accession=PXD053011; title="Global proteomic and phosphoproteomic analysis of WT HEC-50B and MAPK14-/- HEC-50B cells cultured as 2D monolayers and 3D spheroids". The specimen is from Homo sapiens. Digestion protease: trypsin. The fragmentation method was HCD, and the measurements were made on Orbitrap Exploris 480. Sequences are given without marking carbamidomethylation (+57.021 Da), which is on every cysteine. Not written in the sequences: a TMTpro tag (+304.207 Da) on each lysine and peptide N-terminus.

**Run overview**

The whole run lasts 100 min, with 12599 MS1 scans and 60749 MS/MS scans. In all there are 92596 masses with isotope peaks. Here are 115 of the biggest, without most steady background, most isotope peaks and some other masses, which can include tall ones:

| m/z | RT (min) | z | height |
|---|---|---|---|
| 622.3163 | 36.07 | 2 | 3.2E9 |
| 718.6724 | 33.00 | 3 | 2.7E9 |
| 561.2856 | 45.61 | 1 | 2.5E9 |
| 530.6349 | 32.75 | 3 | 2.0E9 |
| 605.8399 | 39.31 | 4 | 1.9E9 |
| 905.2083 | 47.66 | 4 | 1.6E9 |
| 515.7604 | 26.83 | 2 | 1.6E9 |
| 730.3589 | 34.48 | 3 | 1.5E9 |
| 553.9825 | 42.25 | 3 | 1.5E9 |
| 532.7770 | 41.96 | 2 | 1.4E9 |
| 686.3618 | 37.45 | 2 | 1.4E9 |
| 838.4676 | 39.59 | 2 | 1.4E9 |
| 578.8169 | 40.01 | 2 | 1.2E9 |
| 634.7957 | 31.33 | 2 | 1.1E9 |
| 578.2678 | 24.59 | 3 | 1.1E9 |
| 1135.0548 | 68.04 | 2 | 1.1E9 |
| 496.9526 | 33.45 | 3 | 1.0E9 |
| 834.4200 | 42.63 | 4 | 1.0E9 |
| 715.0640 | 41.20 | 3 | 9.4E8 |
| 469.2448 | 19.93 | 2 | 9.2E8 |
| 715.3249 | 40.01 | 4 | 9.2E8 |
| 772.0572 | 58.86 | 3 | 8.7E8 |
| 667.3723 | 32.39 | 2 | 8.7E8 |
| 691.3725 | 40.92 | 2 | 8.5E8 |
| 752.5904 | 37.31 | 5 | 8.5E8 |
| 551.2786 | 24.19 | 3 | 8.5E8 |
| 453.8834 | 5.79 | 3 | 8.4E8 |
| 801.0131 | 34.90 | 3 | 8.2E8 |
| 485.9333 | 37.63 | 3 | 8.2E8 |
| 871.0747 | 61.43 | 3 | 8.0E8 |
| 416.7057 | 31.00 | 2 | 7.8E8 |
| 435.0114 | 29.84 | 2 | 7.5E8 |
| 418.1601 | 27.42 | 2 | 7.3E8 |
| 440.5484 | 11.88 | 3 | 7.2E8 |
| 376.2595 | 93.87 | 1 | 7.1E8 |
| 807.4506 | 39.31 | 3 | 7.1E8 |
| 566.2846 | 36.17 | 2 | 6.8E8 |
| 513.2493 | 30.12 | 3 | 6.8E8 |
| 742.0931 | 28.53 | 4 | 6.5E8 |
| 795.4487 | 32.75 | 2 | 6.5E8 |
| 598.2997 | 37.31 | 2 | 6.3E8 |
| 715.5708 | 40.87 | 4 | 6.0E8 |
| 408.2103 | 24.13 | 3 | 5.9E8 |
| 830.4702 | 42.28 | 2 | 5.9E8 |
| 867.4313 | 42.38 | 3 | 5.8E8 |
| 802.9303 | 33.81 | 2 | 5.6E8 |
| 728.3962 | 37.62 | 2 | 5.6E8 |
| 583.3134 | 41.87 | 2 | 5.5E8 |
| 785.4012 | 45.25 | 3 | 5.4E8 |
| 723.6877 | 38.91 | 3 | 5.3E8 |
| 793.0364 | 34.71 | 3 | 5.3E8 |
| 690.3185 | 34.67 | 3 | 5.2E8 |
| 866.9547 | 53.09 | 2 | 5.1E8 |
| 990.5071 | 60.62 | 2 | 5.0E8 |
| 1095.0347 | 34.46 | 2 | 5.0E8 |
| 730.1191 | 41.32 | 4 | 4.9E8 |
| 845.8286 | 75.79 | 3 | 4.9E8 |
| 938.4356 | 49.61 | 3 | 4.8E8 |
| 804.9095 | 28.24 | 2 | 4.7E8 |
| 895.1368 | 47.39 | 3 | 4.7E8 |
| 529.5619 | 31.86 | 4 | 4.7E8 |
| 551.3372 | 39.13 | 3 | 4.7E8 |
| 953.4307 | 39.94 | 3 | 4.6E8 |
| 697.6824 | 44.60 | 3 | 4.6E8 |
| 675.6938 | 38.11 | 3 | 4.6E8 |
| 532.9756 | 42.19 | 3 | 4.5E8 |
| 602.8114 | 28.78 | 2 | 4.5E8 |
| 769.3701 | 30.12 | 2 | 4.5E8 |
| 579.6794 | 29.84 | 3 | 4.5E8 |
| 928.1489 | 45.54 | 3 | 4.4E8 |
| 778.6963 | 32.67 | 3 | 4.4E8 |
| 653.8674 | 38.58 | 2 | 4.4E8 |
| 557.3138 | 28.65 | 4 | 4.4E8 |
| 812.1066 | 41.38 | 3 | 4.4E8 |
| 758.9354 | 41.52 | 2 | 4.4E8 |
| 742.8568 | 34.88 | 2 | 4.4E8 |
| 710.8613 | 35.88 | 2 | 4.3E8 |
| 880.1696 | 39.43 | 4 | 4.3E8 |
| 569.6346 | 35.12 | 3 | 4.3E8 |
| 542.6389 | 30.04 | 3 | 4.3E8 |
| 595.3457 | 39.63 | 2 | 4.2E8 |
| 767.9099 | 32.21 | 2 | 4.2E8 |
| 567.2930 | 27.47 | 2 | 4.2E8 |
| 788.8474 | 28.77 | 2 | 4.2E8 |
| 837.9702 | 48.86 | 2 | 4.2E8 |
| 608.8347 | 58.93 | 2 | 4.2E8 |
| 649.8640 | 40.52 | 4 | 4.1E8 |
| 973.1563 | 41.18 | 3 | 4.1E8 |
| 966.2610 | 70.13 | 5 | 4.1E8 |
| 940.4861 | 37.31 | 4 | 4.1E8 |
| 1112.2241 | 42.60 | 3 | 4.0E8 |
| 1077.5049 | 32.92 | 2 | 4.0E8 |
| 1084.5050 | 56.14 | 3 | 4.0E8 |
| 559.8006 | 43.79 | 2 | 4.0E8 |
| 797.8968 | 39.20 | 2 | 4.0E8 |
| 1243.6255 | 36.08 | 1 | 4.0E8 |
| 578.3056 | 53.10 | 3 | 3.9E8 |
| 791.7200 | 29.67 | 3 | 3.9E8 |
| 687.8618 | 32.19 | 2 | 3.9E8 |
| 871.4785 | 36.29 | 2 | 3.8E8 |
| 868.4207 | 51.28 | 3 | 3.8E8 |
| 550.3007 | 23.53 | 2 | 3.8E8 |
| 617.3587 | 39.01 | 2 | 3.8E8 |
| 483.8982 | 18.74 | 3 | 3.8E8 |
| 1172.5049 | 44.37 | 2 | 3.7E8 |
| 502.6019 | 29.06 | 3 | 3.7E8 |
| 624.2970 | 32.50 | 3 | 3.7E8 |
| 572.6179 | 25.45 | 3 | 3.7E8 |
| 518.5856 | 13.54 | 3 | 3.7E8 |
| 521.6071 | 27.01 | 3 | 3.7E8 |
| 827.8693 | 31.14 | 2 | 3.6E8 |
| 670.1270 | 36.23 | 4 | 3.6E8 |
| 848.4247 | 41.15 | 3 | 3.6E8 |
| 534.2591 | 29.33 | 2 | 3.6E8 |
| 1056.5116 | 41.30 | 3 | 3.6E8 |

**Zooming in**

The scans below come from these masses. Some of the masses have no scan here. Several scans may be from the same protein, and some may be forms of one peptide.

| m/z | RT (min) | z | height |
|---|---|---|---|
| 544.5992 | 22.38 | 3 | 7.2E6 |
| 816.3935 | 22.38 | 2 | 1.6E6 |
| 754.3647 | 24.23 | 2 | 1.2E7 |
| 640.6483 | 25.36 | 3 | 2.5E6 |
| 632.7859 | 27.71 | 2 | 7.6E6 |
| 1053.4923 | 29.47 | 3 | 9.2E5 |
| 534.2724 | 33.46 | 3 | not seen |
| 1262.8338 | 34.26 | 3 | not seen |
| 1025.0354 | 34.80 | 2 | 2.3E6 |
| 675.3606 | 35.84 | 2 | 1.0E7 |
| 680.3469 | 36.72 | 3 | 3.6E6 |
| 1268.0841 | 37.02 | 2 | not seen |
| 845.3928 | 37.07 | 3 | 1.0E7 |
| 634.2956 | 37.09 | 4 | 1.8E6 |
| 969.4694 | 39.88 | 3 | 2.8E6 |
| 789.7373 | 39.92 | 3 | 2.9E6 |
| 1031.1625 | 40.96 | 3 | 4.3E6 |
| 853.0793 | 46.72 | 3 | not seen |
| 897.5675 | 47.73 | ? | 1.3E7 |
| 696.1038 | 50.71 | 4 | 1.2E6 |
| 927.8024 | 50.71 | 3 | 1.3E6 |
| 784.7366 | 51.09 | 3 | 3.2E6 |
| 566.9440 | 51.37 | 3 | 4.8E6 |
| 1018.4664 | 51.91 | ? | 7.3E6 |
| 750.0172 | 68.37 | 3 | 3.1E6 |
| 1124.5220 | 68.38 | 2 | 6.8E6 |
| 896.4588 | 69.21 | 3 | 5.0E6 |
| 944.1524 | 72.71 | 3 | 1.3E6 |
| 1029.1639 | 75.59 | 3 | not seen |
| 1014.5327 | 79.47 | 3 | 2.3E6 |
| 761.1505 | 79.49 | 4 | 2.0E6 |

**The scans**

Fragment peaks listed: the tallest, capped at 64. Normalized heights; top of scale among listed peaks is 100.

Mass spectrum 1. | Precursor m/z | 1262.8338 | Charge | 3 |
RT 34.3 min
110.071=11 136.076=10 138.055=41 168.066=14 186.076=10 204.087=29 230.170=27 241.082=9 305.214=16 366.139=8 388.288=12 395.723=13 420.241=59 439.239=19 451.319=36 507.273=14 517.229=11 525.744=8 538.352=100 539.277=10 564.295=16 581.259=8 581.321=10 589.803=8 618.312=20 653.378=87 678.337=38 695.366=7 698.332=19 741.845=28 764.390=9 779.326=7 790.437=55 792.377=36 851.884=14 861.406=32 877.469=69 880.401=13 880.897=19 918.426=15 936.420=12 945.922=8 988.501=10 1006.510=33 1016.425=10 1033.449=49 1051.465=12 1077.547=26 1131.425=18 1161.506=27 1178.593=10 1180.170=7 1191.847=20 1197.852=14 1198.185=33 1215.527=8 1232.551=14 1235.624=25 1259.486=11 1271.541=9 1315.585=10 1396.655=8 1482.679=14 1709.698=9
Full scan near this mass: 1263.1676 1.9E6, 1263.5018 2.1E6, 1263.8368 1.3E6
Assignment: DSGNNS(ph)GDQAT(ph)EEEEGGYSCGTAESHDSK
Confidence: probable
Other contenders: n/a
Protein: Trimethylguanosine synthase (TGS1, Q96RS0)
Explained peaks:
| m/z | ion |
|---|---|
| 110.071 | Imm-H |
| 136.076 | Imm-Y |
| 305.214 | whole tag |
| 395.723 | y4++ |
| 420.241 | b1 |
| 439.239 | y5++ |
| 451.319 | y1 |
| 507.273 | b2 |
| 538.352 | y2 |
| 539.277 | y7++ |
| 564.295 | b3 |
| 589.803 | y8++ |
| 618.312 | y9++ |
| 653.378 | y3 |
| 678.337 | b4 |
| 698.332 | y10++ |
| 741.845 | y11++ |
| 764.390 | a5 |
| 790.437 | y4 |
| 792.377 | b5 |
| 851.884 | y13++ |
| 861.406 | b6-H3PO4 |
| 877.469 | y5 |
| 880.401 | y14++ |
| 880.897 | y14++ isotope |
| 918.426 | b7-H3PO4 |
| 988.501 | y6-H2O |
| 1006.510 | y6 |
| 1033.449 | b8-H3PO4 |
| 1077.547 | y7 |
| 1131.425 | b8 |
| 1161.506 | b9-H3PO4 |
| 1178.593 | y8 |
| 1215.527 | y20-H3PO4++ |
| 1232.551 | b10-H3PO4 |
| 1235.624 | y9 |
| 1259.486 | b9 |
| 1482.679 | y11 |

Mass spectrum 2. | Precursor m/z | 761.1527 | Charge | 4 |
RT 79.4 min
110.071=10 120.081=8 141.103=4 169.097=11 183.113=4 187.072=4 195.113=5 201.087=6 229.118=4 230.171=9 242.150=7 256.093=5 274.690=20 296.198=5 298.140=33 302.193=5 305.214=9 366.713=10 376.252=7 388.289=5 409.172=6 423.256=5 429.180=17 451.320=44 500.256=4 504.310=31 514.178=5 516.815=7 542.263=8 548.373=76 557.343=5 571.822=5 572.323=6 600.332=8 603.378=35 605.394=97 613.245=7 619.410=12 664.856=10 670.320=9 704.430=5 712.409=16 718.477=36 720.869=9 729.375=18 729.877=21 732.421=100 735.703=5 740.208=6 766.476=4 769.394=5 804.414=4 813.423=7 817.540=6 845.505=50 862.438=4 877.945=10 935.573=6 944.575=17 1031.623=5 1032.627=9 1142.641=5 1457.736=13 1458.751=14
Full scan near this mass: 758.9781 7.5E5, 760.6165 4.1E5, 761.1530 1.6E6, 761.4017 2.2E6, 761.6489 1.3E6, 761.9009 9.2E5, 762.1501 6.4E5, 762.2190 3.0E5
Assignment: AQVEIVT(ph)DGEEPAEMIQVLGPK
Confidence: confident
Other contenders: n/a
Protein: Macrophage-capping protein (CAPG, P40121)
Explained peaks:
| m/z | ion |
|---|---|
| 141.103 | int. PA-CO |
| 169.097 | int. PA |
| 187.072 | int. GE |
| 201.087 | int. AE |
| 229.118 | int. VE |
| 242.150 | int. IQ |
| 274.690 | y2++ |
| 298.140 | int. EPA |
| 305.214 | whole tag |
| 376.252 | b1 |
| 429.180 | int. PAEM |
| 451.320 | y1 |
| 504.310 | b2 |
| 542.263 | int. PAEMI |
| 548.373 | y2 |
| 603.378 | b3 |
| 605.394 | y3 |
| 670.320 | int. PAEMIQ |
| 704.430 | a4 |
| 718.477 | y4 |
| 732.421 | b4 |
| 817.540 | y5 |
| 845.505 | b5 |
| 944.575 | b6 |
| 1142.641 | b8-H3PO4 |
| 1457.736 | b11-H3PO4 |
| 1458.751 | b11-H3PO4 isotope |

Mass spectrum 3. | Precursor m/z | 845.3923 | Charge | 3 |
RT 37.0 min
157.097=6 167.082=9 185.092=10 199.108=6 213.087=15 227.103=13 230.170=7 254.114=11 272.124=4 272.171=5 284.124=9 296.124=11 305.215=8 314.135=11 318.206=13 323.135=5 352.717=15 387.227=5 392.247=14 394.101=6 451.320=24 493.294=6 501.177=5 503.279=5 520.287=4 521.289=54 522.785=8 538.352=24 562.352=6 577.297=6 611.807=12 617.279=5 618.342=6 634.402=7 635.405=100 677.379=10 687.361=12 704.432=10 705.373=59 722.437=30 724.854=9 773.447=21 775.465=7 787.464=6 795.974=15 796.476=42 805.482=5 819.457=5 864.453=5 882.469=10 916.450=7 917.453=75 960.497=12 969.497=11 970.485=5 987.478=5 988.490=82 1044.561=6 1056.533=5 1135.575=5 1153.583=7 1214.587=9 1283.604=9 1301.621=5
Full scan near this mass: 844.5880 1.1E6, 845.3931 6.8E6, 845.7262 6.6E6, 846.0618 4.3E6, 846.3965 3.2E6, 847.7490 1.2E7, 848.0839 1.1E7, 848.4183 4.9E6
Assignment: SEPSPDAPES(ph)PSSCSPSK
Confidence: probable
Other contenders: n/a
Protein: NHS-like protein 1 (NHSL1, Q5SYE7)
Explained peaks:
| m/z | ion |
|---|---|
| 157.097 | int. PS-CO |
| 167.082 | int. PS-H2O |
| 185.092 | int. PS |
| 199.108 | int. EP-CO |
| 213.087 | int. PD |
| 227.103 | int. EP |
| 254.114 | int. PSS-H2O |
| 272.124 | int. PSS |
| 284.124 | int. PDA |
| 296.124 | int. EPS-H2O |
| 305.215 | whole tag |
| 314.135 | int. EPS |
| 318.206 | y3++ |
| 352.717 | y4-H2O++ |
| 392.247 | b1 |
| 394.101 | int. PES(ph) |
| 451.320 | y1 |
| 493.294 | a2 |
| 503.279 | b2-H2O |
| 521.289 | b2 |
| 538.352 | y2 |
| 577.297 | y8++ |
| 611.807 | y9-H3PO4++ |
| 618.342 | b3 |
| 635.405 | y3 |
| 677.379 | a4 |
| 687.361 | b4-H2O |
| 704.432 | y4-H2O |
| 705.373 | b4 |
| 722.437 | y4 |
| 724.854 | y11-H3PO4++ |
| 864.453 | y5-H2O |
| 882.469 | y5 |
| 917.453 | b6 |
| 960.497 | a7 |
| 969.497 | y6 |
| 970.485 | b7-H2O |
| 988.490 | b7 |
| 1056.533 | y7 |
| 1135.575 | y8-H2O |
| 1153.583 | y8 |
| 1214.587 | b9 |
| 1283.604 | b10-H3PO4 |

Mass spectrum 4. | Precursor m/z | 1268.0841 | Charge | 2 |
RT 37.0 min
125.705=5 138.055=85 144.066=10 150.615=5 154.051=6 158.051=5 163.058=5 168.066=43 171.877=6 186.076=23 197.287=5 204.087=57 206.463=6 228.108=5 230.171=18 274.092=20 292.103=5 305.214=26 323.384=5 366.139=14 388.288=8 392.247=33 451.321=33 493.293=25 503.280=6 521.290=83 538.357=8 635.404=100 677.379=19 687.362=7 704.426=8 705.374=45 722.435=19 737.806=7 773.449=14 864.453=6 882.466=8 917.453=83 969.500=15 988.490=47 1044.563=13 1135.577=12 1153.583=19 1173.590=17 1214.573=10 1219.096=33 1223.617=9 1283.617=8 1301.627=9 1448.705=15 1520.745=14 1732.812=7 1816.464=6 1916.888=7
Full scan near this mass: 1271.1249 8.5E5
Assignment: SEPSPDAPES(ph)PSSCSPSK picked at isotope +1
Confidence: probable
Other contenders: SEPSPDAPESPS(ph)SCSPSK picked at isotope +1 (unlikely)
The site of the modification is ambiguous.
Protein: NHS-like protein 1 (NHSL1, Q5SYE7)
Explained peaks under the best match:
| m/z | ion |
|---|---|
| 305.214 | whole tag |
| 392.247 | b1 |
| 451.321 | y1 |
| 493.293 | a2 |
| 503.280 | b2-H2O |
| 521.290 | b2 |
| 538.357 | y2 |
| 635.404 | y3 |
| 677.379 | a4 |
| 687.362 | b4-H2O |
| 704.426 | y4-H2O |
| 705.374 | b4 |
| 722.435 | y4 |
| 864.453 | y5-H2O |
| 882.466 | y5 |
| 917.453 | b6 |
| 969.500 | y6 |
| 988.490 | b7 |
| 1135.577 | y8-H2O |
| 1153.583 | y8 |
| 1283.617 | b10-H3PO4 |
| 1448.705 | y11-H3PO4 |

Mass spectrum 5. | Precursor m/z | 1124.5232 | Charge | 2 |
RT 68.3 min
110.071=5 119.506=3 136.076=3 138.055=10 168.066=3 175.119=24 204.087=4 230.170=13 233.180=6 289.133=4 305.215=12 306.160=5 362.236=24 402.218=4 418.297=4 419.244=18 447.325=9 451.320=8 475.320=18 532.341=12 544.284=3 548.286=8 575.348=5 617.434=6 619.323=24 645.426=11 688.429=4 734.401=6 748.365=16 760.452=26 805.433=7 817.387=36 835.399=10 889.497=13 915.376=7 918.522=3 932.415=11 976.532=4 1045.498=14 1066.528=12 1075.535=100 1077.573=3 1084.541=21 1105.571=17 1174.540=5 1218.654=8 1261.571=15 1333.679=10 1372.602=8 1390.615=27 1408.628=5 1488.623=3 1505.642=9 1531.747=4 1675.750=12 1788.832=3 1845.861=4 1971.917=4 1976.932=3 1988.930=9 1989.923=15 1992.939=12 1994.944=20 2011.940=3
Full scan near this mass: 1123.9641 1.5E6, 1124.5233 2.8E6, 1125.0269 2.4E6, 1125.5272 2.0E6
Assignment: GIGLDESELDS(ph)EAELMR
Confidence: confident
Other contenders: n/a
Protein: Trimethylguanosine synthase (TGS1, Q96RS0)
Explained peaks:
| m/z | ion |
|---|---|
| 175.119 | y1 |
| 289.133 | y2-NH3 |
| 305.215 | whole tag |
| 306.160 | y2 |
| 362.236 | b1 |
| 402.218 | y3-NH3 |
| 419.244 | y3 |
| 447.325 | a2 |
| 475.320 | b2 |
| 532.341 | b3 |
| 548.286 | y4 |
| 617.434 | a4 |
| 619.323 | y5 |
| 645.426 | b4 |
| 748.365 | y6 |
| 760.452 | b5 |
| 817.387 | y7-H3PO4 |
| 889.497 | b6 |
| 932.415 | y8-H3PO4 |
| 976.532 | b7 |
| 1045.498 | y9-H3PO4 |
| 1075.535 | precursor-H3PO4++ |
| 1077.573 | a8 |
| 1105.571 | b8 |
| 1174.540 | y10-H3PO4 |
| 1218.654 | b9 |
| 1261.571 | y11-H3PO4 |
| 1333.679 | b10 |
| 1390.615 | y12-H3PO4 |
| 1505.642 | y13-H3PO4 |
| 1531.747 | b12-H3PO4 |
| 1675.750 | y15-H3PO4 |
| 1788.832 | y16-H3PO4 |

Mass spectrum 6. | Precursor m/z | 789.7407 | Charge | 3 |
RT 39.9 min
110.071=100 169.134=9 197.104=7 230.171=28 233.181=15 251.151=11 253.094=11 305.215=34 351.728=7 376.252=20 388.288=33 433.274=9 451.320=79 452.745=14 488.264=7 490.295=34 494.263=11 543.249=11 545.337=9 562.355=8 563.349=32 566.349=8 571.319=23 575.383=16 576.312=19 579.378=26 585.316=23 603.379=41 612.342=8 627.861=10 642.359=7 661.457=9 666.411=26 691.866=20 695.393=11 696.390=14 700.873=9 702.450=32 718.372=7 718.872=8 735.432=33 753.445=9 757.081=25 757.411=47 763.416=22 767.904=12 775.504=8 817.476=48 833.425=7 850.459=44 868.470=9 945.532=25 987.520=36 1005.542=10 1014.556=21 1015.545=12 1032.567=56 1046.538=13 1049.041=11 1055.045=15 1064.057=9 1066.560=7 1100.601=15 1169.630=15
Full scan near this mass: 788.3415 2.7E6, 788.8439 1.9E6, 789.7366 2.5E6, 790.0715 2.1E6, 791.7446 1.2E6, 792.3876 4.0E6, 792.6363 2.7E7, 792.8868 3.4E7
Assignment: ANIVDQSHLHDS(ph)SQK
Confidence: probable
Other contenders: n/a
Protein: Phosphoinositide 3-kinase regulatory subunit 4 (PIK3R4, Q99570)
Explained peaks:
| m/z | ion |
|---|---|
| 110.071 | Imm-H |
| 251.151 | int. HL |
| 253.094 | int. HD |
| 305.215 | whole tag |
| 376.252 | b1 |
| 451.320 | y1 |
| 490.295 | b2 |
| 494.263 | y6-H3PO4++ |
| 543.249 | y6++ |
| 562.355 | y2-NH3 |
| 575.383 | a3 |
| 576.312 | b8-H2O++ |
| 579.378 | y2 |
| 585.316 | b8++ |
| 603.379 | b3 |
| 666.411 | y3 |
| 702.450 | b4 |
| 735.432 | y4-H3PO4 |
| 757.081 | precursor-H3PO4+++ |
| 757.411 | precursor-H3PO4+++ isotope |
| 767.904 | b11++ |
| 817.476 | b5 |
| 850.459 | y5-H3PO4 |
| 945.532 | b6 |
| 987.520 | y6-H3PO4 |
| 1014.556 | b7-H2O |
| 1015.545 | b7-NH3 |
| 1032.567 | b7 |
| 1100.601 | y7-H3PO4 |
| 1169.630 | b8 |

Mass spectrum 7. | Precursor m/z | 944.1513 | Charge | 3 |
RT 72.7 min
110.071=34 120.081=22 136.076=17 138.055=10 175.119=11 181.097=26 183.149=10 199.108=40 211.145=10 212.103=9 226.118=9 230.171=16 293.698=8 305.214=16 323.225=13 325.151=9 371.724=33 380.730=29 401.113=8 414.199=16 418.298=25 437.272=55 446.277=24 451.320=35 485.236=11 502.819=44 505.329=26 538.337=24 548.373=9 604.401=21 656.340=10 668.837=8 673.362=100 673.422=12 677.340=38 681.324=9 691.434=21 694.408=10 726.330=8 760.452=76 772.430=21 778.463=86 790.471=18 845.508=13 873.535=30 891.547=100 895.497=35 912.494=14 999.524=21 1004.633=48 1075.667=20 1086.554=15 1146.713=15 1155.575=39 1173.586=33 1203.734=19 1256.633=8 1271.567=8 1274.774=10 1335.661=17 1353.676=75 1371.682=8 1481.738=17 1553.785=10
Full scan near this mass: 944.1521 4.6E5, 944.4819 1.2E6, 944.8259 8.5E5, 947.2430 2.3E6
Assignment: no peptide assigned

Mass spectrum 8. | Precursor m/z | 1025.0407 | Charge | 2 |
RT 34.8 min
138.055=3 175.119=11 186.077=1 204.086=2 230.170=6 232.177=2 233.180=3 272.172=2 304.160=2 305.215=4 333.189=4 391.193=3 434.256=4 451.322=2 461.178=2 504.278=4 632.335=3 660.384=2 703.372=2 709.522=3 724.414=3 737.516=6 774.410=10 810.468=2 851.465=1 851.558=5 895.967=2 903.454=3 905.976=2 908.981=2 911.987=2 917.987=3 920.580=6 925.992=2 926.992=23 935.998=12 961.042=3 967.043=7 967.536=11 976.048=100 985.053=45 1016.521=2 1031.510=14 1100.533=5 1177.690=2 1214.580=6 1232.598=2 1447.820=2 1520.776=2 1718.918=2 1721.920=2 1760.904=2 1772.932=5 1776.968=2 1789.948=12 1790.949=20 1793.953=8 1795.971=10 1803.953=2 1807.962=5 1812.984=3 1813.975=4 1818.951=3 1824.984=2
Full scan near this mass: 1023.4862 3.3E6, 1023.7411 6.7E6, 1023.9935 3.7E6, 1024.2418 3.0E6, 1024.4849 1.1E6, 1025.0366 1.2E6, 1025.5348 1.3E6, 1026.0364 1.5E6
Assignment: KNS(ph)GAEAAQLSER
Confidence: probable
Other contenders: n/a
Protein: NHS-like protein 1 (NHSL1, Q5SYE7)
Explained peaks:
| m/z | ion |
|---|---|
| 175.119 | y1 |
| 304.160 | y2 |
| 305.215 | whole tag |
| 391.193 | y3 |
| 504.278 | y4 |
| 632.335 | y5 |
| 660.384 | b8-H3PO4++ |
| 703.372 | y6 |
| 709.522 | a1 |
| 724.414 | b9-H3PO4++ |
| 737.516 | b1 |
| 774.410 | y7 |
| 851.558 | b2 |
| 903.454 | y8 |
| 920.580 | b3-H3PO4 |
| 976.048 | precursor-H3PO4++ |
| 1016.521 | precursor-NH3++ |
| 1031.510 | y10 |
| 1100.533 | y11-H3PO4 |
| 1177.690 | b6-H3PO4 |
| 1214.580 | y12-H3PO4 |
| 1447.820 | b9-H3PO4 |
| 1776.968 | b12-H3PO4 |

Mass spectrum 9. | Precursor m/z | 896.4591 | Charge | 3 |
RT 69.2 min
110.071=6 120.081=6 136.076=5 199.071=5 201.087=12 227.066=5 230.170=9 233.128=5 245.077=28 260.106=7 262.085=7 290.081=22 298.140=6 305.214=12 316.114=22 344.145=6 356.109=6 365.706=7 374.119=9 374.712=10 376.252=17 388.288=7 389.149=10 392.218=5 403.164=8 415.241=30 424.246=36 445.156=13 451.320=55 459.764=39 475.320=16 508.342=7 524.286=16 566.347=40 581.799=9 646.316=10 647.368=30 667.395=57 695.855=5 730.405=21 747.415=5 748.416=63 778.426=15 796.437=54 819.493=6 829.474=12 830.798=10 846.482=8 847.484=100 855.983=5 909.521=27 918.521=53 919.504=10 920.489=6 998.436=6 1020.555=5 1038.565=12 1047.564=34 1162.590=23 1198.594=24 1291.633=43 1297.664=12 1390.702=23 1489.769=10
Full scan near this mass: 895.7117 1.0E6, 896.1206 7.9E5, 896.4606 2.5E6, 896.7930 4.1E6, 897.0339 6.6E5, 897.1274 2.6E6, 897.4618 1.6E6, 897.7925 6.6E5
Assignment: AVGDTVAEDEVVCEIETDK
Confidence: confident
Other contenders: n/a
Protein: Dihydrolipoyllysine-residue succinyltransferase component of 2-oxoglutarate dehydrogenase complex, mitochondrial (DLST, P36957)
Explained peaks:
| m/z | ion |
|---|---|
| 201.087 | int. AE |
| 227.066 | int. ED-H2O |
| 245.077 | int. ED |
| 260.106 | int. VC |
| 262.085 | int. CE-CO |
| 290.081 | int. CE |
| 305.214 | whole tag |
| 316.114 | int. AED |
| 344.145 | int. DEV |
| 356.109 | int. EDE-H2O |
| 374.119 | int. EDE |
| 376.252 | b1 |
| 389.149 | int. VCE |
| 403.164 | int. CEI |
| 445.156 | int. AEDE |
| 451.320 | y1 |
| 475.320 | b2 |
| 566.347 | y2 |
| 647.368 | b4 |
| 667.395 | y3 |
| 730.405 | b5-H2O |
| 748.416 | b5 |
| 778.426 | y4-H2O |
| 796.437 | y4 |
| 819.493 | a6 |
| 829.474 | b6-H2O |
| 847.484 | b6 |
| 909.521 | y5 |
| 918.521 | b7 |
| 1020.555 | y6-H2O |
| 1038.565 | y6 |
| 1047.564 | b8 |
| 1162.590 | b9 |
| 1198.594 | y7 |
| 1291.633 | b10 |
| 1297.664 | y8 |
| 1390.702 | b11 |
| 1489.769 | b12 |

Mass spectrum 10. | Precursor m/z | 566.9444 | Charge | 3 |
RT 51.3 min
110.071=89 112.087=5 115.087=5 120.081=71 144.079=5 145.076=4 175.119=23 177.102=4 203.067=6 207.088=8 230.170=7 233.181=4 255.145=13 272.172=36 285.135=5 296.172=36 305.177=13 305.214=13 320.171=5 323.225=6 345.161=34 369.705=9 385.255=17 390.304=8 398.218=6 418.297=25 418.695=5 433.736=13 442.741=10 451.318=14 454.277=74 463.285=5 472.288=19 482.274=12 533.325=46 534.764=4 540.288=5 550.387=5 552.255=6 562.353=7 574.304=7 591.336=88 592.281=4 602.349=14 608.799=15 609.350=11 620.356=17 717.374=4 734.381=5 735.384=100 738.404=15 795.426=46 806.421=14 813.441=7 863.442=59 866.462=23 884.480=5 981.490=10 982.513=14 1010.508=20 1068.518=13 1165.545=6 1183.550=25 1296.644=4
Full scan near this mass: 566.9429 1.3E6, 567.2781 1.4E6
Assignment: LDSDAGFHS(ph)LPR
Confidence: confident
Other contenders: n/a
Protein: NHS-like protein 1 (NHSL1, Q5SYE7)
Explained peaks:
| m/z | ion |
|---|---|
| 110.071 | Imm-H |
| 112.087 | Imm-R-NH3 |
| 120.081 | Imm-F |
| 175.119 | y1 |
| 203.067 | int. DS |
| 255.145 | y2-NH3 |
| 272.172 | y2 |
| 285.135 | int. FH |
| 296.172 | y5-H3PO4++ |
| 305.214 | whole tag |
| 345.161 | y5++ |
| 369.705 | y6-H3PO4++ |
| 385.255 | y3 |
| 390.304 | a1 |
| 398.218 | y7-H3PO4++ |
| 418.297 | b1 |
| 418.695 | y6++ |
| 433.736 | y8-H3PO4++ |
| 454.277 | y4-H3PO4 |
| 533.325 | b2 |
| 534.764 | y10-H3PO4++ |
| 552.255 | y4 |
| 591.336 | y5-H3PO4 |
| 592.281 | y11-H3PO4++ |
| 602.349 | b3-H2O |
| 608.799 | b9-H3PO4++ |
| 620.356 | b3 |
| 717.374 | b4-H2O |
| 735.384 | b4 |
| 738.404 | y6-H3PO4 |
| 795.426 | y7-H3PO4 |
| 806.421 | b5 |
| 863.442 | b6 |
| 866.462 | y8-H3PO4 |
| 981.490 | y9-H3PO4 |
| 982.513 | a7 |
| 1010.508 | b7 |
| 1068.518 | y10-H3PO4 |
| 1183.550 | y11-H3PO4 |

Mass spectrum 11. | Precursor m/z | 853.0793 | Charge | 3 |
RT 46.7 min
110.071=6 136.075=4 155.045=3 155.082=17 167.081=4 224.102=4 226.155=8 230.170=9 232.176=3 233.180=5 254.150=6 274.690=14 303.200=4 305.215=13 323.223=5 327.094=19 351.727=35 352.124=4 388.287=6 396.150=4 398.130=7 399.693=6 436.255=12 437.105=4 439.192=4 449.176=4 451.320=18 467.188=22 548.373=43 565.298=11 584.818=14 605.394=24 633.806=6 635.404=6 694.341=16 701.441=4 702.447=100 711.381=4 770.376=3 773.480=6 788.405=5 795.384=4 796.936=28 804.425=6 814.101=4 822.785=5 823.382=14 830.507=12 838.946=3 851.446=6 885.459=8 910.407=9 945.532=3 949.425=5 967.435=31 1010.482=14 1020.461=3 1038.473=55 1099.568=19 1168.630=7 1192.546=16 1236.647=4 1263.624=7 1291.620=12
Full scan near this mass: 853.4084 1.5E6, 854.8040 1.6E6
Assignment: MEEESGAPGVPS(ph)GN(deam)GAPGPK
Confidence: probable
Other contenders: n/a
Protein: Heterogeneous nuclear ribonucleoprotein M (HNRNPM, P52272)
Explained peaks:
| m/z | ion |
|---|---|
| 155.082 | int. PG |
| 254.150 | int. PGV |
| 274.690 | y2++ |
| 303.200 | y3++ |
| 305.215 | whole tag |
| 351.727 | y4++ |
| 436.255 | b1 |
| 437.105 | int. PS(ph)GN(deam) |
| 451.320 | y1 |
| 548.373 | y2 |
| 565.298 | b2 |
| 584.818 | y10-H3PO4++ |
| 605.394 | y3 |
| 633.806 | y10++ |
| 694.341 | b3 |
| 702.447 | y4 |
| 773.480 | y5 |
| 795.384 | a4 |
| 823.382 | b4 |
| 830.507 | y6 |
| 910.407 | b5 |
| 945.532 | y7 |
| 949.425 | b6-H2O |
| 967.435 | b6 |
| 1010.482 | a7 |
| 1020.461 | b7-H2O |
| 1038.473 | b7 |
| 1168.630 | y10-H3PO4 |
| 1192.546 | b9 |
| 1263.624 | a10 |
| 1291.620 | b10 |

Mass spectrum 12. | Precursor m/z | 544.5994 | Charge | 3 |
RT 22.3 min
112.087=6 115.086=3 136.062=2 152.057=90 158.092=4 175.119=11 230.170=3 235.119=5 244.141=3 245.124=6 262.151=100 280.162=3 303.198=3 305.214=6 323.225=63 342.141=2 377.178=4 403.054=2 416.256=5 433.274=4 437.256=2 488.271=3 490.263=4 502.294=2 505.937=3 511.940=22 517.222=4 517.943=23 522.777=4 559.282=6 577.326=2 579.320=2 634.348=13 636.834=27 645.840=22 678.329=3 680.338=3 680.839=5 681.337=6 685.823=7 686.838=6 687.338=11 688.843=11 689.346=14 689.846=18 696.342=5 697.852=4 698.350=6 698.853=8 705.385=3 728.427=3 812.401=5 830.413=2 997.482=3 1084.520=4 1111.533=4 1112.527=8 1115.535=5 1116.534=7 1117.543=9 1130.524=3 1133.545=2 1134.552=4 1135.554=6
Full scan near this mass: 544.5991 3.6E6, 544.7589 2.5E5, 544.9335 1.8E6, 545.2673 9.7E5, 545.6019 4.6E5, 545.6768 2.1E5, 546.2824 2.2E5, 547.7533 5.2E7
Assignment: GASGGAGGRS(ph)LDSR
Confidence: confident
Other contenders: n/a
Protein: TSC22 domain family protein 4 (TSC22D4, Q9Y3Q8)
Explained peaks:
| m/z | ion |
|---|---|
| 112.087 | Imm-R-NH3 |
| 158.092 | y1-NH3 |
| 175.119 | y1 |
| 244.141 | y2-H2O |
| 245.124 | y2-NH3 |
| 262.151 | y2 |
| 305.214 | whole tag |
| 377.178 | y3 |
| 433.274 | b2 |
| 488.271 | b9++ |
| 490.263 | y4 |
| 502.294 | b3-H2O |
| 511.940 | precursor-H3PO4+++ |
| 522.777 | b10-H3PO4++ |
| 559.282 | y5-H3PO4 |
| 577.326 | b4 |
| 579.320 | b11-H3PO4++ |
| 634.348 | b5 |
| 636.834 | b12-H3PO4++ |
| 685.823 | b12++ |
| 705.385 | b6 |

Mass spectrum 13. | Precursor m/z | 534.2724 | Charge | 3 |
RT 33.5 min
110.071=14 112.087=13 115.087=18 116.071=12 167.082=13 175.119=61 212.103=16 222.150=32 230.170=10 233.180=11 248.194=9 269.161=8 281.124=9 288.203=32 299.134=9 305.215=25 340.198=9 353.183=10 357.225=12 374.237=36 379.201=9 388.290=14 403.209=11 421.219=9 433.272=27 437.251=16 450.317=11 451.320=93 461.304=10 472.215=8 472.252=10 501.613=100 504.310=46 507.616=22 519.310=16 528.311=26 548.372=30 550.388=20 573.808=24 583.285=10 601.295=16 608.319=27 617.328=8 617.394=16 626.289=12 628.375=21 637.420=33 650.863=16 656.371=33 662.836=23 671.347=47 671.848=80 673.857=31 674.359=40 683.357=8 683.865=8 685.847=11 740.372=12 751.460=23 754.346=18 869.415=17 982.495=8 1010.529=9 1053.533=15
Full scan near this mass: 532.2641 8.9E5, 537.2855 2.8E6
Assignment: QALEREDS(ph)IR
Confidence: confident
Other contenders: n/a
Protein: Ankyrin repeat domain-containing protein 50 (ANKRD50, Q9ULJ7)
Explained peaks:
| m/z | ion |
|---|---|
| 112.087 | Imm-R-NH3 |
| 175.119 | y1 |
| 288.203 | y2 |
| 305.215 | whole tag |
| 357.225 | y3-H3PO4 |
| 379.201 | y6-H3PO4++ |
| 433.272 | b1 |
| 472.252 | y4-H3PO4 |
| 501.613 | precursor-H3PO4+++ |
| 504.310 | b2 |
| 573.808 | b7++ |
| 601.295 | y5-H3PO4 |
| 608.319 | b8-H3PO4++ |
| 617.394 | b3 |

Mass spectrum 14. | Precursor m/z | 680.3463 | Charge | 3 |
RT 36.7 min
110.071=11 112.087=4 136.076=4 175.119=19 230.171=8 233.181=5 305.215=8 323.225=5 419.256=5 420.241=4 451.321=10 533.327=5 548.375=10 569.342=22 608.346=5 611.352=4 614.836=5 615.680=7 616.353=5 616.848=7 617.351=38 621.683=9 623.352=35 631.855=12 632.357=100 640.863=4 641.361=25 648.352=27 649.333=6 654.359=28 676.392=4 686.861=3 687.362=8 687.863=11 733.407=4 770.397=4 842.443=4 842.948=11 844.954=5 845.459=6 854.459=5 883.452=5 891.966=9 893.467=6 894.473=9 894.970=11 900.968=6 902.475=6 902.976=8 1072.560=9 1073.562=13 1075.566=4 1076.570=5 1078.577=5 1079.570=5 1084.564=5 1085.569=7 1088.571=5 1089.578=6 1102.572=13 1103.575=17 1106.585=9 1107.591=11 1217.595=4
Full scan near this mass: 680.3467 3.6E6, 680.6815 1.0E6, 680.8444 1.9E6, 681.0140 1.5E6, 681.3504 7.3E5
Assignment: VEAEAGGSGART(ph)PPLSR
Confidence: likely
Other contenders: VEAEAGGS(ph)GARTPPLSR (unlikely)
The site of the modification is ambiguous.
Protein: TSC22 domain family protein 4 (TSC22D4, Q9Y3Q8)
Explained peaks under the best match:
| m/z | ion |
|---|---|
| 112.087 | Imm-R-NH3 |
| 175.119 | y1 |
| 305.215 | whole tag |
| 533.327 | b2 |
| 569.342 | y5 |
| 686.861 | b12-H3PO4++ |
| 733.407 | b4 |
| 1217.595 | y12-H2O |

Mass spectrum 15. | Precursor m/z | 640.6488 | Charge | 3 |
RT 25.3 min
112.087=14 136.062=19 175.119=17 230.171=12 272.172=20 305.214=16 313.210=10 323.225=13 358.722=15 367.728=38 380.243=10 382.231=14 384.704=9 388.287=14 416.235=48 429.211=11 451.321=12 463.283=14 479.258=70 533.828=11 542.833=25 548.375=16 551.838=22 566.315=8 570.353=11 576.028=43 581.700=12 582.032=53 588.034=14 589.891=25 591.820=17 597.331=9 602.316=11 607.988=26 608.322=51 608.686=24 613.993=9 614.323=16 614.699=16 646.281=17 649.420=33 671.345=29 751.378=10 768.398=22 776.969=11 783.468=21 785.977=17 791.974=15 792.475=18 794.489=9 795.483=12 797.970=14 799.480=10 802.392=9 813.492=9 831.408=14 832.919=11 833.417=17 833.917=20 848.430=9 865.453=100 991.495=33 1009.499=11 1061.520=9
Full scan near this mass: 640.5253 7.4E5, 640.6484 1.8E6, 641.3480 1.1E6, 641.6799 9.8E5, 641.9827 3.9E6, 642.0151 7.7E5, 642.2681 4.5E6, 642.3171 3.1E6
Assignment: GTPRN(deam)GS(ph)PPPGAPSSR
Confidence: likely
Other contenders: n/a
Protein: TSC22 domain family protein 4 (TSC22D4, Q9Y3Q8), if the peptide is right
Explained peaks:
| m/z | ion |
|---|---|
| 112.087 | Imm-R-NH3 |
| 175.119 | y1 |
| 305.214 | whole tag |
| 358.722 | b4++ |
| 384.704 | y8++ |
| 416.235 | b5++ |
| 429.211 | y4-NH3 |
| 463.283 | b2 |
| 479.258 | b7-H3PO4++ |
| 607.988 | precursor-H3PO4+++ |
| 608.322 | precursor-H3PO4+++ isotope |
| 671.345 | y7 |
| 751.378 | y8-NH3 |
| 768.398 | y8 |
| 848.430 | y9-NH3 |
| 865.453 | y9 |
| 991.495 | y11-H3PO4 |

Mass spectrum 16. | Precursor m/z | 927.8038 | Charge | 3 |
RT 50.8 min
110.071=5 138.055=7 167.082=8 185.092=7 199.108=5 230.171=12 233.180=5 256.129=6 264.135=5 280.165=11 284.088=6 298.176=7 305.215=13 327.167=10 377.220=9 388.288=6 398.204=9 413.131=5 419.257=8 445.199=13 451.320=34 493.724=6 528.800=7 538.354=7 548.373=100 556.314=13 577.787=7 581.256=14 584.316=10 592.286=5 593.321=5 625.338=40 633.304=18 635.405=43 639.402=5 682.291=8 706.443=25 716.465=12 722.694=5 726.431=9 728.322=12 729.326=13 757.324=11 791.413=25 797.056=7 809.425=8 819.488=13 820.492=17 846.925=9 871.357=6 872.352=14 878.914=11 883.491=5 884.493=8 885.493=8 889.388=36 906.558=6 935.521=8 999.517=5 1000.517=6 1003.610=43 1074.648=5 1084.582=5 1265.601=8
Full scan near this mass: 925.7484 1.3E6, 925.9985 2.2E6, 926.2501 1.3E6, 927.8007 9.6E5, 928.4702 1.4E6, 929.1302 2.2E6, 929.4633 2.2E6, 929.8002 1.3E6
Assignment: NHS(ph)PS(ph)PPVTPTGAAPSLASPK
Confidence: probable
Other contenders: n/a
Protein: NHS-like protein 1 (NHSL1, Q5SYE7)
Explained peaks:
| m/z | ion |
|---|---|
| 110.071 | Imm-H |
| 167.082 | int. PS-H2O |
| 185.092 | int. PS |
| 199.108 | int. TP |
| 256.129 | int. PTG |
| 280.165 | int. PVT-H2O |
| 298.176 | int. PVT |
| 305.215 | whole tag |
| 327.167 | int. PTGA |
| 398.204 | int. PTGAA |
| 419.257 | b1 |
| 445.199 | b5-H3PO4++ |
| 451.320 | y1 |
| 493.724 | b6-H3PO4++ |
| 548.373 | y2 |
| 556.314 | b2 |
| 625.338 | b3-H3PO4 |
| 635.405 | y3 |
| 682.291 | b9-H2O++ |
| 706.443 | y4 |
| 889.388 | b5-H3PO4 |
| 906.558 | y6 |
| 1003.610 | y7 |
| 1074.648 | y8 |

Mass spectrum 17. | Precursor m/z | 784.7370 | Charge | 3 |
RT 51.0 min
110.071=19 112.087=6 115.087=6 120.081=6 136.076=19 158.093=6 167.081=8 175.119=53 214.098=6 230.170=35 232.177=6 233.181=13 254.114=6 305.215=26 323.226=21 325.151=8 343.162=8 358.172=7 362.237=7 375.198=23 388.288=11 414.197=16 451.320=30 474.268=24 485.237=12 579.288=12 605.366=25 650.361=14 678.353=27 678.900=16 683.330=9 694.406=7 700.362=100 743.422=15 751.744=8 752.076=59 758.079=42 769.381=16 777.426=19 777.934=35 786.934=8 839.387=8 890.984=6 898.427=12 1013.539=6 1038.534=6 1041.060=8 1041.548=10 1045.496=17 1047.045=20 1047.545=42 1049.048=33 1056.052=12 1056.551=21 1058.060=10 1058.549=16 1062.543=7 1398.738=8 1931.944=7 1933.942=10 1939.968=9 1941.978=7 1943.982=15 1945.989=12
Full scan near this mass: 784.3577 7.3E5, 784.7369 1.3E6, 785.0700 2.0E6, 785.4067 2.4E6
Assignment: GCGVVKFES(ph)PEVAER
Confidence: confident
Other contenders: n/a
Protein: Heterogeneous nuclear ribonucleoprotein M (HNRNPM, P52272)
Explained peaks:
| m/z | ion |
|---|---|
| 112.087 | Imm-R-NH3 |
| 120.081 | Imm-F |
| 158.093 | y1-NH3 |
| 175.119 | y1 |
| 305.215 | whole tag |
| 358.172 | y3-NH3 |
| 362.237 | b1 |
| 375.198 | y3 |
| 474.268 | y4 |
| 579.288 | b3 |
| 605.366 | b6++ |
| 650.361 | a4 |
| 678.353 | b4 |
| 678.900 | b7++ |
| 683.330 | y6-NH3 |
| 700.362 | y6 |
| 743.422 | b8++ |
| 752.076 | precursor-H3PO4+++ |
| 769.381 | y7-H3PO4 |
| 777.426 | b5 |
| 777.934 | b9-H3PO4++ |
| 890.984 | b11-H3PO4++ |
| 898.427 | y8-H3PO4 |
| 1045.496 | y9-H3PO4 |

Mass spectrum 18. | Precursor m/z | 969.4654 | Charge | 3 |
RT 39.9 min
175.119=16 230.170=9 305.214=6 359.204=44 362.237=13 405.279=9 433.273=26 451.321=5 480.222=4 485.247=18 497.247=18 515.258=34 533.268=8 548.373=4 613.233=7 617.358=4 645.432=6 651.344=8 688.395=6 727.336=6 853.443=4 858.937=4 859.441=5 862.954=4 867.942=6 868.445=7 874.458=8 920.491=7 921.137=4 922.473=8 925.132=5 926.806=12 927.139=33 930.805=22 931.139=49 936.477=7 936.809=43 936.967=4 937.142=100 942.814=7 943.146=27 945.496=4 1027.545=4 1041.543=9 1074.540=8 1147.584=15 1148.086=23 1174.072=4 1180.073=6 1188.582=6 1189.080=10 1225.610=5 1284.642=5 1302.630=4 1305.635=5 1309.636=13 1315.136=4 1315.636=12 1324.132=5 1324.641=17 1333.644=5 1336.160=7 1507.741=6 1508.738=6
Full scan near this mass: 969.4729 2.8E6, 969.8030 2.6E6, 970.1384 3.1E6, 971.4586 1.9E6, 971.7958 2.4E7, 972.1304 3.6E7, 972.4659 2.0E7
Assignment: GAPSAGEAEARPSPSTTPLPDSS(ph)PSR
Confidence: probable
Other contenders: GAPSAGEAEARPSPSTTPLPDS(ph)SPSR (unlikely)
The site of the modification is ambiguous.
Protein: NHS-like protein 1 (NHSL1, Q5SYE7)
Explained peaks under the best match:
| m/z | ion |
|---|---|
| 175.119 | y1 |
| 305.214 | whole tag |
| 359.204 | y3 |
| 362.237 | b1 |
| 405.279 | a2 |
| 433.273 | b2 |
| 515.258 | y5-H3PO4 |
| 613.233 | y5 |
| 617.358 | b4 |
| 651.344 | b11++ |
| 688.395 | b5 |
| 727.336 | y7-H3PO4 |
| 867.942 | y17-H3PO4++ |
| 868.445 | y17-H3PO4++ isotope |
| 874.458 | b7 |
| 936.477 | b17++ |
| 936.809 | precursor-H3PO4+++ |
| 937.142 | precursor-H3PO4+++ isotope |
| 945.496 | b8 |
| 1041.543 | b19++ |
| 1074.540 | b9 |
| 1147.584 | b21++ |
| 1148.086 | b21++ isotope |
| 1188.582 | y24-H3PO4++ |
| 1189.080 | y24-H3PO4++ isotope |
| 1225.610 | b23-H3PO4++ |
| 1284.642 | b11-NH3 |
| 1507.741 | y15-H3PO4 |
| 1508.738 | y15-H3PO4 isotope |

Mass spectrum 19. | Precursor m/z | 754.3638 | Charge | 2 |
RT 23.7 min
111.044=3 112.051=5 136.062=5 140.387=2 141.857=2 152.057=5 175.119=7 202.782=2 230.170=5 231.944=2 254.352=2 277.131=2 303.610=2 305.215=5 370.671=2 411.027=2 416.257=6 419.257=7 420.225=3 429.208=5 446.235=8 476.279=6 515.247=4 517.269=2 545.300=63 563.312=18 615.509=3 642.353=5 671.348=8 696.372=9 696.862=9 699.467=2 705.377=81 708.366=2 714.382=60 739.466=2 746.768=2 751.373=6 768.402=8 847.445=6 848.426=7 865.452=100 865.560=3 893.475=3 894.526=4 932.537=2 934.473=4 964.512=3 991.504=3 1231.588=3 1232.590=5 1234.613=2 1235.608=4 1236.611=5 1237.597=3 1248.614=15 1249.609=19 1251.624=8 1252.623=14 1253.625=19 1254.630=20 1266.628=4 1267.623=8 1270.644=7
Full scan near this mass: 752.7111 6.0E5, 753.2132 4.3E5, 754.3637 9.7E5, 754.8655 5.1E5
Assignment: NGS(ph)PPPGAPSSR
Confidence: confident
Other contenders: n/a
Protein: TSC22 domain family protein 4 (TSC22D4, Q9Y3Q8)
Explained peaks:
| m/z | ion |
|---|---|
| 175.119 | y1 |
| 305.215 | whole tag |
| 419.257 | b1 |
| 420.225 | int. PPPGA |
| 429.208 | y4-NH3 |
| 446.235 | y4 |
| 476.279 | b2 |
| 517.269 | y5 |
| 545.300 | b3-H3PO4 |
| 642.353 | b4-H3PO4 |
| 671.348 | y7 |
| 705.377 | precursor-H3PO4++ |
| 751.373 | y8-NH3 |
| 768.402 | y8 |
| 847.445 | y9-H2O |
| 848.426 | y9-NH3 |
| 865.452 | y9 |
| 893.475 | b7-H3PO4 |
| 934.473 | y10-H3PO4 |
| 964.512 | b8-H3PO4 |
| 991.504 | y11-H3PO4 |

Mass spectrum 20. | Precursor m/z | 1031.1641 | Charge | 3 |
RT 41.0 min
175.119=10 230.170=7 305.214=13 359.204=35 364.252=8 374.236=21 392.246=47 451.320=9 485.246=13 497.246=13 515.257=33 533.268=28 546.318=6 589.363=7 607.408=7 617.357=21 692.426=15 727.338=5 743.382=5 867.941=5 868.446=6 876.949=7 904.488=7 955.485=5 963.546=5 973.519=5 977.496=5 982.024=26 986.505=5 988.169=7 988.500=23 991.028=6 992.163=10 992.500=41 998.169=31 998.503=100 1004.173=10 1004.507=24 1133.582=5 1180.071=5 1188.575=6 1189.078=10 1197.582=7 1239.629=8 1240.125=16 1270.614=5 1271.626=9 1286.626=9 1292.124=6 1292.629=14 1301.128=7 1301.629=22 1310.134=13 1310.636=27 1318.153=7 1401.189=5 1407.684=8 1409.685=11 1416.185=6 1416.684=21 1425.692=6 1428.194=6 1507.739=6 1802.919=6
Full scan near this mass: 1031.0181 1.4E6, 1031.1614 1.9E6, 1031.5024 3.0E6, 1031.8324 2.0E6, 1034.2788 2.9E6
Assignment: SPGAPSAGEAEARPSPSTT(ph)PLPDSSPSR picked at isotope +1
Confidence: unlikely
Other contenders: SPGAPSAGEAEARPSPSTTPLPDSS(ph)PSR picked at isotope +1 (unlikely); SPGAPSAGEAEARPS(ph)PSTTPLPDSSPSR picked at isotope +1 (unlikely); SPGAPSAGEAEARPSPS(ph)TTPLPDSSPSR picked at isotope +1 (unlikely)
The site of the modification is ambiguous.
Protein: NHS-like protein 1 (NHSL1, Q5SYE7), if the peptide is right
Explained peaks under the best match:
| m/z | ion |
|---|---|
| 175.119 | y1 |
| 305.214 | whole tag |
| 359.204 | y3 |
| 364.252 | a1 |
| 392.246 | b1 |
| 515.257 | y5-H2O |
| 533.268 | y5 |
| 546.318 | b3 |
| 589.363 | a4 |
| 617.357 | b4 |
| 727.338 | y7-H2O |
| 743.382 | b13++ |
| 867.941 | y17-H3PO4++ |
| 868.446 | y17-H3PO4++ isotope |
| 955.485 | y9 |
| 998.169 | precursor-H3PO4+++ |
| 998.503 | precursor-H3PO4+++ isotope |
| 1188.575 | y24-H3PO4++ |
| 1189.078 | y24-H3PO4++ isotope |
| 1270.614 | b23-H2O++ |
| 1301.128 | y27-H3PO4++ |
| 1301.629 | y27-H3PO4++ isotope |
| 1409.685 | b27-H3PO4++ |
| 1507.739 | y15-H3PO4 |

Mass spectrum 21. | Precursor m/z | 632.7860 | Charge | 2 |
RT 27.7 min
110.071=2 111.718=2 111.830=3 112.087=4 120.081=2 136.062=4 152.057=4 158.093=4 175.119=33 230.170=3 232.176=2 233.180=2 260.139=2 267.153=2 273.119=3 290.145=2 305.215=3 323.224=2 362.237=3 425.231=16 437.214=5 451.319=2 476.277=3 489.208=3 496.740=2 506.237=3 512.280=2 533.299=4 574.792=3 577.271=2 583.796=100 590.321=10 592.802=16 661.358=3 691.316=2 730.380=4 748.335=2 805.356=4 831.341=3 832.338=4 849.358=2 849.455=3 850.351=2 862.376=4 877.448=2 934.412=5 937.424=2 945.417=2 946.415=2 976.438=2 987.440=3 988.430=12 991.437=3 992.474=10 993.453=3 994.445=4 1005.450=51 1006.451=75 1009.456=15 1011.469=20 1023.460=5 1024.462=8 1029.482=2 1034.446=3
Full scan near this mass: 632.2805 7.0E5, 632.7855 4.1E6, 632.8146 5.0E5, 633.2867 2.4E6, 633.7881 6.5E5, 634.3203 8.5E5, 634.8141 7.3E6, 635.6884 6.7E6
Assignment: GGGGGAS(ph)FDR
Confidence: confident
Other contenders: n/a
Protein: Heterogeneous nuclear ribonucleoprotein M (HNRNPM, P52272)
Explained peaks:
| m/z | ion |
|---|---|
| 112.087 | Imm-R-NH3 |
| 120.081 | Imm-F |
| 158.093 | y1-NH3 |
| 175.119 | y1 |
| 273.119 | y2-NH3 |
| 290.145 | y2 |
| 305.215 | whole tag |
| 362.237 | b1 |
| 437.214 | y3 |
| 476.277 | b3 |
| 506.237 | y4-H3PO4 |
| 533.299 | b4 |
| 577.271 | y5-H3PO4 |
| 583.796 | precursor-H3PO4++ |
| 590.321 | b5 |
| 661.358 | b6 |
| 691.316 | y7-H3PO4 |
| 730.380 | b7-H3PO4 |
| 748.335 | y8-H3PO4 |
| 805.356 | y9-H3PO4 |
| 877.448 | b8-H3PO4 |
| 992.474 | b9-H3PO4 |

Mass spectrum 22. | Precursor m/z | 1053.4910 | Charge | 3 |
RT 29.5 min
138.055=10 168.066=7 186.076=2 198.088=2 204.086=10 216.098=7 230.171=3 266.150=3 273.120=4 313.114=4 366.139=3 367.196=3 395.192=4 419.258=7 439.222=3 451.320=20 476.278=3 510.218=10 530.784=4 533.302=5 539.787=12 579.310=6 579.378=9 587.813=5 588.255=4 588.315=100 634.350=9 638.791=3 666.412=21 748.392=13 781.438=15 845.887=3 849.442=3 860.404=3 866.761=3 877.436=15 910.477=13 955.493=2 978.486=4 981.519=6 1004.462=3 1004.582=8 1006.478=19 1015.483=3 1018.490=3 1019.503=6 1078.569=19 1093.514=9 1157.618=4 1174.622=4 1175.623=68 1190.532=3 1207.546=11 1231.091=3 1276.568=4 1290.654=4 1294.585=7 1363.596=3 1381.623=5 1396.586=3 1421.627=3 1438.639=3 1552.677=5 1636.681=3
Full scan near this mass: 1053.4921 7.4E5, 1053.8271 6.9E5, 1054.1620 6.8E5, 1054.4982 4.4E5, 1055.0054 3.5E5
Assignment: NGGTNEESNSSGNTNTDPPAEDSQK
Confidence: confident
Other contenders: n/a
Protein: Trimethylguanosine synthase (TGS1, Q96RS0)
Explained peaks:
| m/z | ion |
|---|---|
| 198.088 | int. TN-H2O |
| 216.098 | int. TN |
| 266.150 | int. PPA |
| 273.120 | int. GTN |
| 395.192 | int. PPAE |
| 419.258 | b1 |
| 451.320 | y1 |
| 476.278 | b2 |
| 510.218 | int. PPAED |
| 530.784 | y7-H2O++ |
| 533.302 | b3 |
| 539.787 | y7++ |
| 579.310 | y8-H2O++ |
| 579.378 | y2 |
| 588.315 | y8++ |
| 634.350 | b4 |
| 666.412 | y3 |
| 748.392 | b5 |
| 781.438 | y4 |
| 849.442 | a6 |
| 860.404 | b6-NH3 |
| 877.436 | b6 |
| 910.477 | y5 |
| 978.486 | a7 |
| 981.519 | y6 |
| 1006.478 | b7 |
| 1078.569 | y7 |
| 1093.514 | b8 |
| 1157.618 | y8-H2O |
| 1175.623 | y8 |
| 1190.532 | b9-NH3 |
| 1207.546 | b9 |
| 1276.568 | b10-H2O |
| 1290.654 | y9 |
| 1294.585 | b10 |
| 1363.596 | b11-H2O |
| 1381.623 | b11 |
| 1438.639 | b12 |
| 1552.677 | b13 |

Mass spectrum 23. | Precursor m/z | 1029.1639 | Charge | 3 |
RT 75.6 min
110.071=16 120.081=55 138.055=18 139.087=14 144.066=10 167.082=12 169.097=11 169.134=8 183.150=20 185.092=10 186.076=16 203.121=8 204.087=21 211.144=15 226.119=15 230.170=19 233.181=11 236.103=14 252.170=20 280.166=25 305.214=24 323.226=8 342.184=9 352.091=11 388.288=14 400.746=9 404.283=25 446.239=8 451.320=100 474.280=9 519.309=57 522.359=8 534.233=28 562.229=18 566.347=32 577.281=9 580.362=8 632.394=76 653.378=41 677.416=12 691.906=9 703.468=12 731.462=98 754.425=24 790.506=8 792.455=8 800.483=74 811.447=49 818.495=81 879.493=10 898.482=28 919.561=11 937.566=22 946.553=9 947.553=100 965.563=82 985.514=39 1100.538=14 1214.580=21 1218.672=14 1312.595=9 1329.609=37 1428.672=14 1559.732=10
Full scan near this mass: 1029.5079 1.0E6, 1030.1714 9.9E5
Assignment: VDLVSFPSS(ph)PIMVDNDSSGTSDK
Confidence: likely
Other contenders: VDLVSFPS(ph)SPIMVDNDSSGTSDK (unlikely)
The site of the modification is ambiguous.
Protein: Trimethylguanosine synthase (TGS1, Q96RS0)
Explained peaks under the best match:
| m/z | ion |
|---|---|
| 120.081 | Imm-F |
| 167.082 | int. PS-H2O |
| 183.150 | int. PI-CO |
| 185.092 | int. PS |
| 211.144 | int. PI |
| 305.214 | whole tag |
| 342.184 | int. PIM |
| 352.091 | int. PSS(ph) |
| 404.283 | b1 |
| 451.320 | y1 |
| 519.309 | b2 |
| 562.229 | int. PSS(ph)PI |
| 566.347 | y2 |
| 632.394 | b3 |
| 653.378 | y3 |
| 703.468 | a4 |
| 731.462 | b4 |
| 754.425 | y4 |
| 800.483 | b5-H2O |
| 811.447 | y5 |
| 818.495 | b5 |
| 898.482 | y6 |
| 937.566 | a6 |
| 947.553 | b6-H2O |
| 965.563 | b6 |
| 985.514 | y7 |
| 1100.538 | y8 |
| 1214.580 | y9 |
| 1218.672 | b9-H3PO4 |
| 1329.609 | y10 |
| 1428.672 | y11 |

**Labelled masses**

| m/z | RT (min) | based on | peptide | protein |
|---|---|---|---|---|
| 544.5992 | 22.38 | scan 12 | GASGGAGGRS(ph)LDSR | TSC22D4 |
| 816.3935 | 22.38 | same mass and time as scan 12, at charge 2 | GASGGAGGRS(ph)LDSR | TSC22D4 |
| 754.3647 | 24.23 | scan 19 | NGS(ph)PPPGAPSSR | TSC22D4 |
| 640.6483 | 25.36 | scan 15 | GTPRN(deam)GS(ph)PPPGAPSSR (uncertain) | TSC22D4, if the peptide is right |
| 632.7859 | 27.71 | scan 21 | GGGGGAS(ph)FDR | HNRNPM |
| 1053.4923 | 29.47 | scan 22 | NGGTNEESNSSGNTNTDPPAEDSQK | TGS1 |
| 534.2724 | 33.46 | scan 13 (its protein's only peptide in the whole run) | QALEREDS(ph)IR | ANKRD50 (rests on one peptide) |
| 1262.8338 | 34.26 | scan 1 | DSGNNS(ph)GDQAT(ph)EEEEGGYSCGTAESHDSK | TGS1 |
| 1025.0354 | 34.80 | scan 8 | KNS(ph)GAEAAQLSER | NHSL1 |
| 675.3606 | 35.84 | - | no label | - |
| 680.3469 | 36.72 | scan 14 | VEAEAGGSGART(ph)PPLSR (site uncertain) | TSC22D4 |
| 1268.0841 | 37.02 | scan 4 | SEPSPDAPES(ph)PSSCSPSK picked at isotope +1 (site uncertain) | NHSL1 |
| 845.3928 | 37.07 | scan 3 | SEPSPDAPES(ph)PSSCSPSK | NHSL1 |
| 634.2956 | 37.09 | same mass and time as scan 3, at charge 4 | SEPSPDAPES(ph)PSSCSPSK | NHSL1 |
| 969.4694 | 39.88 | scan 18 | GAPSAGEAEARPSPSTTPLPDSS(ph)PSR (site uncertain) | NHSL1 |
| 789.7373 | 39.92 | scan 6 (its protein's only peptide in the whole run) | ANIVDQSHLHDS(ph)SQK | PIK3R4 (rests on one peptide) |
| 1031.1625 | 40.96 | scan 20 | SPGAPSAGEAEARPSPSTT(ph)PLPDSSPSR picked at isotope +1 (only a guess) | NHSL1, if the peptide is right |
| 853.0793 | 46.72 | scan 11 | MEEESGAPGVPS(ph)GN(deam)GAPGPK | HNRNPM |
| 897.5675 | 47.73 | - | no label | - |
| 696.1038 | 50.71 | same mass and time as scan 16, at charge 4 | NHS(ph)PS(ph)PPVTPTGAAPSLASPK | NHSL1 |
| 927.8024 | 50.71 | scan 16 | NHS(ph)PS(ph)PPVTPTGAAPSLASPK | NHSL1 |
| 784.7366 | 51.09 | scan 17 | GCGVVKFES(ph)PEVAER | HNRNPM |
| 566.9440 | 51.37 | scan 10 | LDSDAGFHS(ph)LPR | NHSL1 |
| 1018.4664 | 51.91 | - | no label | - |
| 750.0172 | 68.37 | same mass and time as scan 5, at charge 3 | GIGLDESELDS(ph)EAELMR | TGS1 |
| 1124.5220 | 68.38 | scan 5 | GIGLDESELDS(ph)EAELMR | TGS1 |
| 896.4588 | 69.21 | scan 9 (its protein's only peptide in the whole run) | AVGDTVAEDEVVCEIETDK | DLST (rests on one peptide) |
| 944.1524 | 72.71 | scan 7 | no label | - |
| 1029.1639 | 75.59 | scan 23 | VDLVSFPSS(ph)PIMVDNDSSGTSDK (site uncertain) | TGS1 |
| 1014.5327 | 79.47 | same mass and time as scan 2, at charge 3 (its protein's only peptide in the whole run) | AQVEIVT(ph)DGEEPAEMIQVLGPK | CAPG (rests on one peptide) |
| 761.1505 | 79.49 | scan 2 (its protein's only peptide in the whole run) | AQVEIVT(ph)DGEEPAEMIQVLGPK | CAPG (rests on one peptide) |

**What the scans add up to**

- Scans 1, 5, 22 and 23: 4 peptides of Trimethylguanosine synthase (TGS1, Q96RS0). These scans cover residues 50-95, 290-312 and 367-391 of its 853 residues.
- Scans 3, 4, 8, 10, 16 and 18: 5 peptides of NHS-like protein 1 (NHSL1, Q5SYE7). These scans cover residues 320-331, 1087-1099, 1169-1194, 1384-1404 and 1458-1475 of its 1610 residues. Scan 20 may belong here too.
- Scans 11, 17 and 21: 3 peptides of Heterogeneous nuclear ribonucleoprotein M (HNRNPM, P52272). These scans cover residues 18-37, 612-621 and 693-707 of its 730 residues.
- Scans 12, 14 and 19: 3 peptides of TSC22 domain family protein 4 (TSC22D4, Q9Y3Q8). These scans cover residues 60-71, 114-127 and 218-234 of its 395 residues. Scan 15 may belong here too.